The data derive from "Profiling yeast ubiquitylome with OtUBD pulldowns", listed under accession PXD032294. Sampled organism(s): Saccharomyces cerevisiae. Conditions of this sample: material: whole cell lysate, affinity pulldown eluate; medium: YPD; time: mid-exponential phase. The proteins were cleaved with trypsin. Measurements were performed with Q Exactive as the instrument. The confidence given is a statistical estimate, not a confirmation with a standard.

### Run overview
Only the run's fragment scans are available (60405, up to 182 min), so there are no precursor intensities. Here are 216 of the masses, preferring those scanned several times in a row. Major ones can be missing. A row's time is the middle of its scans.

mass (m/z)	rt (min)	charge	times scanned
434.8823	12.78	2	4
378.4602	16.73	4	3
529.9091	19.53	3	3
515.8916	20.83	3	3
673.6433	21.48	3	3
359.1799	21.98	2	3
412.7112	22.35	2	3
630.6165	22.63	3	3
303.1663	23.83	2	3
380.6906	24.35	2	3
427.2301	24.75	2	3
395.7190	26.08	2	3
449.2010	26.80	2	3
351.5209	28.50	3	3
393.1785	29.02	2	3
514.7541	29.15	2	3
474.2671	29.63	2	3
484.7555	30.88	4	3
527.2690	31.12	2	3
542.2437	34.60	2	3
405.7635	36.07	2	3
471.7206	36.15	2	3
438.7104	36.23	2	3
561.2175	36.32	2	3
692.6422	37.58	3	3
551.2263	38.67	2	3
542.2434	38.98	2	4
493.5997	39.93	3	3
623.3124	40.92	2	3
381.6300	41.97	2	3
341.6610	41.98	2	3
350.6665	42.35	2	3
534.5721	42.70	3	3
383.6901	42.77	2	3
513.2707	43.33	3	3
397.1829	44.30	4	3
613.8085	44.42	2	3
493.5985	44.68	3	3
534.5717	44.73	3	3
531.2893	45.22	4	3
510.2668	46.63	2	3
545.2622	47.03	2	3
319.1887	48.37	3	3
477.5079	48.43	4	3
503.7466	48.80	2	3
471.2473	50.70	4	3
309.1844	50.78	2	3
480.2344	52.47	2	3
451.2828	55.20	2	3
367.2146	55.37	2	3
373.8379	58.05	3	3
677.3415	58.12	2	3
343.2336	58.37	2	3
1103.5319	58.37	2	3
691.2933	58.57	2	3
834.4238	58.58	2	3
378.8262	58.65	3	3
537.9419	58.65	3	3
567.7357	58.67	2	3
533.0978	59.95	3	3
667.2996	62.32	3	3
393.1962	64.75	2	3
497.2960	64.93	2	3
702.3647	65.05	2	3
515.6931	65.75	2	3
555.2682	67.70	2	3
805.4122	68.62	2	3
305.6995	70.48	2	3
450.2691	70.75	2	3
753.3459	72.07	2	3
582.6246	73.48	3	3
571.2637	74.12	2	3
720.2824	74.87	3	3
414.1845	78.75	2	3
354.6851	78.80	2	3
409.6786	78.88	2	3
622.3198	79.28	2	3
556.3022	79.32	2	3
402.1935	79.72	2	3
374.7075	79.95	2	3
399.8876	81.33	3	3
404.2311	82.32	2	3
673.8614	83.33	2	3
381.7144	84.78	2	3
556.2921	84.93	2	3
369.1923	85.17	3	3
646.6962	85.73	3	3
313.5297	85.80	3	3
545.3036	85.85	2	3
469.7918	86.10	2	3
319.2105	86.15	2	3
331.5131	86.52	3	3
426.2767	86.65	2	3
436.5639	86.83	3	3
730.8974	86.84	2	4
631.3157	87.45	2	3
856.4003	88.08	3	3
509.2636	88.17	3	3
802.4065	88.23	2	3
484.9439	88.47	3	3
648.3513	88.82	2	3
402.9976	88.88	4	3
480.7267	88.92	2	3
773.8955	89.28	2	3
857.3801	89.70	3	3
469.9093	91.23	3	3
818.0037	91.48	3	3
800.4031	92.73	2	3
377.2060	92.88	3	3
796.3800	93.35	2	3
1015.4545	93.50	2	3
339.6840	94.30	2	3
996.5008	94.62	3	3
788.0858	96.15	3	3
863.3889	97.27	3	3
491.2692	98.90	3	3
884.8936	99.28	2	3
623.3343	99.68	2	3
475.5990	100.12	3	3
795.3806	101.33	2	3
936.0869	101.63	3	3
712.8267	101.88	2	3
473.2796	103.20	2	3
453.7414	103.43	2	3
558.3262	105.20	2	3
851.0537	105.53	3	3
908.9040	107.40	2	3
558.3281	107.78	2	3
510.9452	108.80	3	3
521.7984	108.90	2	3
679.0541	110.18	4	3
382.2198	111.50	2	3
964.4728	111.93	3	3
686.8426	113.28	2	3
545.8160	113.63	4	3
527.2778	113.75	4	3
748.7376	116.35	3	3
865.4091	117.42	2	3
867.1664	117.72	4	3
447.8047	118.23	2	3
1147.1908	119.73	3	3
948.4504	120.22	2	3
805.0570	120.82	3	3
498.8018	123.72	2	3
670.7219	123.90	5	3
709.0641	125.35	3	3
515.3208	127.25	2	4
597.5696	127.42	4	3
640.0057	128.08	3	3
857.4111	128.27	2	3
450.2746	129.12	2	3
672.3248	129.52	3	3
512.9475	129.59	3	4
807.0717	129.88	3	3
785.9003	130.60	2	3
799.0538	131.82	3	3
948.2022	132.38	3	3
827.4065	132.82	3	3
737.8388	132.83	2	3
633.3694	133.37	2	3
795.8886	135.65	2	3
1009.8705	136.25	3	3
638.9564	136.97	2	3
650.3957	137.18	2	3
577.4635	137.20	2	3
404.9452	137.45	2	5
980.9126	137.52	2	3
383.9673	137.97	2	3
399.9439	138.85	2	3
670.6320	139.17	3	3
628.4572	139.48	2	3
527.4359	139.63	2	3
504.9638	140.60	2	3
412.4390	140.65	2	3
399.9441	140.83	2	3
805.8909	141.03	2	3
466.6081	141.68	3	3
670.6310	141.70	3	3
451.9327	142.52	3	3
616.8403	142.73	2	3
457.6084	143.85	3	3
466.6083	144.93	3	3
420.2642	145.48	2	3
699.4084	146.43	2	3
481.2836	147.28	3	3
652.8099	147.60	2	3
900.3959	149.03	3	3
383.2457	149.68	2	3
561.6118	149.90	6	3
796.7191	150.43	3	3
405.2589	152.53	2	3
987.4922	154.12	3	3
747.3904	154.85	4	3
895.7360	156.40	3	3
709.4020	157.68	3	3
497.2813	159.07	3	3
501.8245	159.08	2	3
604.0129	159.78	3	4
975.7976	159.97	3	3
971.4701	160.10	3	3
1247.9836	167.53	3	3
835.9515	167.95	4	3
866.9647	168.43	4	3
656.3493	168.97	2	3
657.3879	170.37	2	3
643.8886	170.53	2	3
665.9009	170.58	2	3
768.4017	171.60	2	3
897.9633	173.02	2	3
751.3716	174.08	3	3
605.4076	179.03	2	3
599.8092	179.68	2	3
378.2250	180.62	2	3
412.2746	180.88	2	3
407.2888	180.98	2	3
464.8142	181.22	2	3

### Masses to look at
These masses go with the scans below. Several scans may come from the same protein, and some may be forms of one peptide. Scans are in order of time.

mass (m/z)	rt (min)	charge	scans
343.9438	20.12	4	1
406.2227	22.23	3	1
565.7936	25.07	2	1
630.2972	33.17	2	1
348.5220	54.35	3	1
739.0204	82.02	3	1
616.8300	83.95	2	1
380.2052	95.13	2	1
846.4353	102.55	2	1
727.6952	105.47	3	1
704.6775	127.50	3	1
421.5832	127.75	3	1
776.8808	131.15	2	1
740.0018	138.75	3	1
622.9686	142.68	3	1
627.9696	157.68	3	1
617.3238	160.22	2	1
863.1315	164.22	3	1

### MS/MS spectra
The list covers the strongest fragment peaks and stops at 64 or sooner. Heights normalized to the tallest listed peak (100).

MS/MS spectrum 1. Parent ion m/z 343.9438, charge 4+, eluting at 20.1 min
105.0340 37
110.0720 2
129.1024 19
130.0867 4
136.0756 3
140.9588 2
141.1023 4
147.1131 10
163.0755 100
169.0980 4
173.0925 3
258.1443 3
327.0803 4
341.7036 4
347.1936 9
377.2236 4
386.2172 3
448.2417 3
Peak assignments: 147.11 y1, 347.19 y3, 448.24 y4, 386.22 b3, 341.70 b6++, 377.22 b7++, 129.10 y1-H2O, 130.09 y1-NH3, 258.14 y2-H2O
First choice: RQTKPAAATTAEK - 99%

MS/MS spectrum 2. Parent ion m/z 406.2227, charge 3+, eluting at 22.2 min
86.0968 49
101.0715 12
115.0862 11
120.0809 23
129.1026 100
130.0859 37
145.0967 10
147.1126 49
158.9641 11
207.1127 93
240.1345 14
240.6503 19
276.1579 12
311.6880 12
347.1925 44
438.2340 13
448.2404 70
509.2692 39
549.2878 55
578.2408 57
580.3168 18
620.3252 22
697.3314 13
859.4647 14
Against scan 1, this peptide measures about 156.10 Da lighter. Recurring here: scan 1's y1, y3 and y4.
Peak assignments: 147.11 y1, 276.16 y2, 347.19 y3, 448.24 y4, 549.29 y5, 620.33 y6, 129.10 y1-H2O, 130.09 y1-NH3, 438.23 b4-NH3, 509.27 b5-NH3, 101.07 a1, 240.13 int(PAA)
First choice: QTKPAAATTAEK - 99%

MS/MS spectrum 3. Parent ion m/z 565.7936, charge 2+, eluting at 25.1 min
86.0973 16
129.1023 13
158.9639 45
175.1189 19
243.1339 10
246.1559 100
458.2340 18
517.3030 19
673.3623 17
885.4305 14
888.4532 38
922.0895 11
Peak assignments: 175.12 y1, 246.16 y2, 458.23 y4, 888.45 y8, 243.13 b2, 885.43 b8, 86.10 imm(L/I)
First choice: LETNSKPDAR - 90%

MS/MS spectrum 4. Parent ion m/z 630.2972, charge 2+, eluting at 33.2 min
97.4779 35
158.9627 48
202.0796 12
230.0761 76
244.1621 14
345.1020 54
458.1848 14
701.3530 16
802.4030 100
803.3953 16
Peak assignments: 244.16 y2, 701.35 y6, 802.40 y7, 230.08 b2, 345.10 b3, 458.18 b4, 202.08 a2
First choice: NDDITTNNQPK - 99%

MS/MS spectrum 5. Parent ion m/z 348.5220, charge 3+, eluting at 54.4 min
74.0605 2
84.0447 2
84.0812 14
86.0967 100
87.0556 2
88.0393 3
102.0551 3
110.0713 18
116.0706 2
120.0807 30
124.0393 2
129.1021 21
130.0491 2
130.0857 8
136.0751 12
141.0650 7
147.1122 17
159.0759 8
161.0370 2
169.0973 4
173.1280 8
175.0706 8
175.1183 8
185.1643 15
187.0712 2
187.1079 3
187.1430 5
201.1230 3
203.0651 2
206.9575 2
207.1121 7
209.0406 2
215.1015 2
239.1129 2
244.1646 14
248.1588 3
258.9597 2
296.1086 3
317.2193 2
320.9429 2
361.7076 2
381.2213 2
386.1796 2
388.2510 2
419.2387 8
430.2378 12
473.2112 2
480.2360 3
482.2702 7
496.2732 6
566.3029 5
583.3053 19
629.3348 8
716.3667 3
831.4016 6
Peak assignments: 147.11 y1, 74.06 y1++, 244.16 y2, 381.22 y3, 482.27 y4, 629.33 y5, 716.37 y6, 831.40 y7, 129.10 y1-H2O, 130.09 y1-NH3, 185.16 a2, 175.07 int(DS-CO), 187.11 int(VD-CO), 203.07 int(DS), 215.10 int(VD), 239.11 int(TH), 386.18 int(FTH), 473.21 int(SFTH), 84.08 imm(K-NH3), 86.10 imm(L/I), 88.04 imm(D), 110.07 imm(H), 120.08 imm(F)
First choice: LVDSFTHPK - 99%

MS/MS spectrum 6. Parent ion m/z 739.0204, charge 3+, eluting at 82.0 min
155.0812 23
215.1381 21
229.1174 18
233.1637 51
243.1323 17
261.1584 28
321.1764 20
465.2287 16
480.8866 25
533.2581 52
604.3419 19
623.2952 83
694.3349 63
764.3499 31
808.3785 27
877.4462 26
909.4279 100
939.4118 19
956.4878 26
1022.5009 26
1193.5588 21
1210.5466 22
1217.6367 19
Peak assignments: 321.18 y3, 465.23 y5, 623.30 y7, 694.33 y8, 808.38 y9, 909.43 y10, 1022.50 y11, 764.35 b7, 877.45 b8, 1193.56 b11, 939.41 b19-NH3++, 215.14 int(LT), 229.12 int(LD)
First choice: KNN[+0.9840]GSYVLDNSLTNAGTGSSSK - 70%; alternatively KN[+0.9840]NGSYVLDNSLTNAGTGSSSK - 15%
Localization is not certain.

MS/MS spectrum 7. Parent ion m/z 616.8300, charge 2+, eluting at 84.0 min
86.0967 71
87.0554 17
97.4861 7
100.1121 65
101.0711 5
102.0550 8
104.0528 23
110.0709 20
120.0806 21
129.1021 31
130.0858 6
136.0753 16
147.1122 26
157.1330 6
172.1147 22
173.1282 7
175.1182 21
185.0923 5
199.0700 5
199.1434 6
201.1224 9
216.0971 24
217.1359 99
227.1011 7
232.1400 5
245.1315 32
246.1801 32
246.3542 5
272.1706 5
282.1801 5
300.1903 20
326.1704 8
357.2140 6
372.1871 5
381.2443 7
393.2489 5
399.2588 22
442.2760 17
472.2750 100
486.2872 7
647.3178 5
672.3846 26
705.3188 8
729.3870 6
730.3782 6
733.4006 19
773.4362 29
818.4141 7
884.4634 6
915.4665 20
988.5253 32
Peak assignments: 147.11 y1, 246.18 y2, 472.28 y4, 672.38 y6, 773.44 y7, 988.53 y9, 245.13 b2, 129.10 y1-H2O, 130.09 y1-NH3, 357.21 y3-H2O, 884.46 y8-NH3, 217.14 a2, 173.13 int(LS-CO), 201.12 int(LS), 216.10 int(SQ), 227.10 int(PE), 326.17 int(PEV), 86.10 imm(L/I), 101.07 imm(Q), 102.06 imm(E), 104.05 imm(M)
First choice: MLSQTSIPEVK - 99%

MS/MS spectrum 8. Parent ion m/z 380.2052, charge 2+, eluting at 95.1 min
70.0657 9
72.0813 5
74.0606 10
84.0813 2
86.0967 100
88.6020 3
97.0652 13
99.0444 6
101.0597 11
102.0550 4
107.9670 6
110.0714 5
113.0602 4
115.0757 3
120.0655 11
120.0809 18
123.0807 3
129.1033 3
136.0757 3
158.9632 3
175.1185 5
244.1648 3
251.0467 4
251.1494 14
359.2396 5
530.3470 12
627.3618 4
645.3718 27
Peak assignments: no assignments
First choice: no confident match

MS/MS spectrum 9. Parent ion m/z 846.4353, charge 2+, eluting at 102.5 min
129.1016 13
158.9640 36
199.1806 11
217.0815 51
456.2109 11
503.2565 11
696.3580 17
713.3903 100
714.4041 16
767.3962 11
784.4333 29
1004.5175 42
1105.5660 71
Peak assignments: 1004.52 y8, 1105.57 y9
First choice: KNDDITTNNQPKFR with an M+1 precursor - 60%

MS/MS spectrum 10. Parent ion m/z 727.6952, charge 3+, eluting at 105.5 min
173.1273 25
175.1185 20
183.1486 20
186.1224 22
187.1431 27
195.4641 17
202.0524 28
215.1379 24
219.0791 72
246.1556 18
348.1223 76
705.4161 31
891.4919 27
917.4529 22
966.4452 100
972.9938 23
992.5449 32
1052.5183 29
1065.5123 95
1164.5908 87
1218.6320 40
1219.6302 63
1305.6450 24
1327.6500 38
Peak assignments: 705.42 y7, 891.49 y8, 992.54 y9, 1218.63 y11, 219.08 b2, 348.12 b3, 972.99 y18-H2O++
First choice: AM[+15.9949]ELTEGKSPETWSTLGSIK - 90%

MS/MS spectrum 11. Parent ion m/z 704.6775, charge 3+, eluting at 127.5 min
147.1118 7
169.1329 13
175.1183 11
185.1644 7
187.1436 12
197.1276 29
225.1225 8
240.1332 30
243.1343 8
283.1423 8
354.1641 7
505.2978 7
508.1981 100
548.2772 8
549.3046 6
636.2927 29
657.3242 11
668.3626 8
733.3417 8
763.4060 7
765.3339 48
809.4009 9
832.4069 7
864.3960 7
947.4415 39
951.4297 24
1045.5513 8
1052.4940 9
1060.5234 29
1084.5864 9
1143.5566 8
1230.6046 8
Peak assignments: 175.12 y1, 508.20 y4, 636.29 y5, 765.33 y6, 864.40 y7, 951.43 y8, 225.12 b2, 354.16 b3, 733.34 b6, 832.41 b7, 947.44 b8, 1060.52 b9, 1143.56 b10-H2O, 1230.60 b11-H2O, 197.13 a2, 243.13 int(IE)
First choice: [-17.0265]-QIELEHVDITSVEKPSC[+45.9877]R - 99%

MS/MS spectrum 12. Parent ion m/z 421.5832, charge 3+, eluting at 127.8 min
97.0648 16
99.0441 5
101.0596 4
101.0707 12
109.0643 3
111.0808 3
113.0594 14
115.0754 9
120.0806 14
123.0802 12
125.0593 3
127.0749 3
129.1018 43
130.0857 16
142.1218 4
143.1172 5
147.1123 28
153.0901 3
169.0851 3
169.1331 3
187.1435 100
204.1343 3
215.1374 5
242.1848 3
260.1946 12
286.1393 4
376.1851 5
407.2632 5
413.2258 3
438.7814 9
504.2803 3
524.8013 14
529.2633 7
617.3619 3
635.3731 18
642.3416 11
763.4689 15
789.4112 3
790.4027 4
Peak assignments: 147.11 y1, 260.19 y2, 407.26 y3, 204.13 y3++, 635.37 y5, 763.47 y6, 438.78 y7++, 524.80 y9++, 215.14 b2, 129.10 y1-H2O, 130.09 y1-NH3, 242.18 y2-H2O, 617.36 y5-H2O, 187.14 a2, 286.14 int(IGD), 376.19 int(DIF), 504.28 int(KDIF), 120.08 imm(F)
First choice: TIGDLKDIFIK - 99%

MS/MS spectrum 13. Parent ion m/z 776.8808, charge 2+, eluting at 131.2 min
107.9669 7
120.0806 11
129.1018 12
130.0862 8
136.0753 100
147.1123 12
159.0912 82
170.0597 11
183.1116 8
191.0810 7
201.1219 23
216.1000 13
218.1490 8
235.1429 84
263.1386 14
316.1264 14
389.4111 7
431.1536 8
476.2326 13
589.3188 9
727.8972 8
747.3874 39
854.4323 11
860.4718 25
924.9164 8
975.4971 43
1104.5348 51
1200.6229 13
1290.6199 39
Peak assignments: 147.11 y1, 218.15 y2, 476.23 y4, 589.32 y5, 747.39 y7, 860.47 y8, 975.50 y9, 1104.53 y10, 1290.62 y11, 263.14 b2, 129.10 y1-H2O, 130.09 y1-NH3, 201.12 y2-NH3, 235.14 a2, 316.13 int(WE), 431.15 int(WED), 136.08 imm(Y), 159.09 imm(W)
First choice: VYWEDLSAIEEAK - 99%

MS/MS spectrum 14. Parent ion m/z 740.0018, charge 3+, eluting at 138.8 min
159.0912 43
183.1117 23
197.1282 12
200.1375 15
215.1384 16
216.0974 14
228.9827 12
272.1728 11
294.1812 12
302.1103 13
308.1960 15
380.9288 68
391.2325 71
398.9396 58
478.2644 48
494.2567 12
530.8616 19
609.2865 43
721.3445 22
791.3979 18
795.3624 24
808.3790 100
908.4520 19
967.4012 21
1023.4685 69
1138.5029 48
Peak assignments: 294.18 y2, 391.23 y3, 478.26 y4, 721.34 y6, 808.38 y7, 1023.47 y9, 1138.50 y10, 967.40 b9, 216.10 int(SQ), 302.11 int(DW), 308.20 int(PPI), 494.26 int(PPIGE), 609.29 int(PPIGED), 159.09 imm(W)
First choice: GDPPIGEDWLDSQSNESPFK - 90%

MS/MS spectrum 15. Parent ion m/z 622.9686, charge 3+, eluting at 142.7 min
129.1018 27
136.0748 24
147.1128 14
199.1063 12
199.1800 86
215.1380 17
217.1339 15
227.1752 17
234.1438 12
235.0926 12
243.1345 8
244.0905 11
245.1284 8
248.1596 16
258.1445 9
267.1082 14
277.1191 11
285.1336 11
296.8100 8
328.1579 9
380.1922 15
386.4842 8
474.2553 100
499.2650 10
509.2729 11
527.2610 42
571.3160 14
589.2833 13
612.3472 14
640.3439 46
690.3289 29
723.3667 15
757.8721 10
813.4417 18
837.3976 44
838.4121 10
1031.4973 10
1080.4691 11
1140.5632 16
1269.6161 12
Peak assignments: 147.11 y1, 248.16 y2, 474.26 y4, 589.28 y5, 690.33 y6, 837.40 y7, 267.11 b2, 380.19 b3, 527.26 b4, 640.34 b5, 129.10 y1-H2O, 499.27 a4, 612.35 a5, 215.14 int(EL-CO), 243.13 int(EL), 244.09 int(GGE), 277.12 int(EF)
First choice: HELFIFGGEFTDPETK - 99%

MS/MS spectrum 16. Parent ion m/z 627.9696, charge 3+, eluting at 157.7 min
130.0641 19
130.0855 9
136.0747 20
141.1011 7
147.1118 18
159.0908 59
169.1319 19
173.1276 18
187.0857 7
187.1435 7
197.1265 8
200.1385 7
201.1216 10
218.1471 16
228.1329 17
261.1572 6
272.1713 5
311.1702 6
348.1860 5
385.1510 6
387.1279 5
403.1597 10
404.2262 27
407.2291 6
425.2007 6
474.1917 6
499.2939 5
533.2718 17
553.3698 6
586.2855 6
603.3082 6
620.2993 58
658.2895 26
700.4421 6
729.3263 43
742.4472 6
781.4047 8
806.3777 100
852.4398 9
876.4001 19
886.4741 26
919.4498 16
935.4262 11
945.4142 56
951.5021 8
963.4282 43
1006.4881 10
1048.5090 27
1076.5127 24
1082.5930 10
Peak assignments: 147.11 y1, 218.15 y2, 404.23 y3, 533.27 y4, 620.30 y5, 806.38 y6, 919.45 y7, 1006.49 y8, 658.29 b5, 729.33 b6, 876.40 b7, 963.43 b8, 1076.51 b9, 130.09 y1-NH3, 200.14 y2-H2O, 201.12 y2-NH3, 945.41 b8-H2O, 935.43 a8, 1048.51 a9, 385.15 int(WSE-H2O), 403.16 int(WSE), 474.19 int(SEWA), 159.09 imm(W)
First choice: AWRDEAFSIWSEWAK - 99%

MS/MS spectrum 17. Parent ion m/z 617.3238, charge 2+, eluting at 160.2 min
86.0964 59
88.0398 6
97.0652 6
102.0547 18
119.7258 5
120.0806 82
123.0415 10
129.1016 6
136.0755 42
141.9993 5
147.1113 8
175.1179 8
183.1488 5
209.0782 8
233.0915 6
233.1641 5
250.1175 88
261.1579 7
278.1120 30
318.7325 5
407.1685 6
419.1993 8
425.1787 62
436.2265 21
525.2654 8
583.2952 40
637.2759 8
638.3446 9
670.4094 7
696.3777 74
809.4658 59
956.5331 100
Peak assignments: 175.12 y1, 436.23 y4, 583.30 y5, 696.38 y6, 809.47 y7, 956.53 y8, 278.11 b2, 425.18 b3, 419.20 y4-NH3, 407.17 b3-H2O, 250.12 a2, 233.16 int(FI-CO), 261.16 int(FI), 86.10 imm(L/I), 120.08 imm(F), 136.08 imm(Y)
First choice: NYFILFGGFR - 99%

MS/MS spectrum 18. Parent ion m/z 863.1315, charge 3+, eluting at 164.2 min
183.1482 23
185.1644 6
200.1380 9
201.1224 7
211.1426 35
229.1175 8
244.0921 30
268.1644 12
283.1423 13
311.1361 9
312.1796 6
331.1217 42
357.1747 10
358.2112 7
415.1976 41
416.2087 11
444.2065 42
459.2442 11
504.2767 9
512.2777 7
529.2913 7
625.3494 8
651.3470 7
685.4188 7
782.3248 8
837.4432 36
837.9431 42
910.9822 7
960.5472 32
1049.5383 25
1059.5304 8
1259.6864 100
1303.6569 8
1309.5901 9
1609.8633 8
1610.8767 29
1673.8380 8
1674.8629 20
Peak assignments: 312.18 y2, 459.24 y3, 685.42 y5, 1049.54 y8, 1259.69 y10, 837.44 y14++, 910.98 y15++, 201.12 b2, 444.21 b4, 268.16 int(PGL), 331.12 int(SQD), 357.17 int(QDL), 358.21 int(PLF), 415.20 int(PGLM[+15.9949]), 837.94 y14++ iso1
First choice: ISQDLPLFPGLM[+15.9949]PINSYLLFHR - 90%

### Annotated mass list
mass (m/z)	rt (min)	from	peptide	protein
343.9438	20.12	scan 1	RQTKPAAATTAEK	YCP4
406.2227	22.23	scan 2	QTKPAAATTAEK	YCP4
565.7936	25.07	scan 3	LETNSKPDAR	KEL3
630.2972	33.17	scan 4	NDDITTNNQPK	SVP26
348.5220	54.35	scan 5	LVDSFTHPK	MSF1
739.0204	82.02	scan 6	KNN[+0.9840]GSYVLDNSLTNAGTGSSSK (site uncertain)	RAS1
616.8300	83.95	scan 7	MLSQTSIPEVK	BCH1
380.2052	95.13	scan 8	no label	-
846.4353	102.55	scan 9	KNDDITTNNQPKFR with an M+1 precursor (uncertain)	SVP26, if the peptide is right
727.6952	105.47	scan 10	AM[+15.9949]ELTEGKSPETWSTLGSIK	ACL4
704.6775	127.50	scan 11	[-17.0265]-QIELEHVDITSVEKPSC[+45.9877]R	KEL3
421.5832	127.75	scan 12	TIGDLKDIFIK	MET12
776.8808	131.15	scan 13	VYWEDLSAIEEAK	KEL3
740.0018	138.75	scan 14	GDPPIGEDWLDSQSNESPFK	MET12
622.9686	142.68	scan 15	HELFIFGGEFTDPETK	KEL3
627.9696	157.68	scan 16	AWRDEAFSIWSEWAK	MET12
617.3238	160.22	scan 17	NYFILFGGFR	KEL3
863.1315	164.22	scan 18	ISQDLPLFPGLM[+15.9949]PINSYLLFHR	MET12

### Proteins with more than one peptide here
- Scans 1 and 2: 2 peptides of Flavoprotein-like protein YCP4 (YCP4, P25349). These scans cover residues 222-234 of its 247 residues.
- Scans 3, 11, 13, 15 and 17: 5 peptides of Kelch repeat-containing protein 3 (KEL3, Q08979). These scans cover residues 62-79, 93-108, 207-216, 242-251 and 498-510 of its 651 residues.
- Scans 12, 14, 16 and 18: 4 peptides of Methylenetetrahydrofolate reductase 1 (MET12, P46151). These scans cover residues 109-128, 208-229, 450-460 and 600-614 of its 657 residues.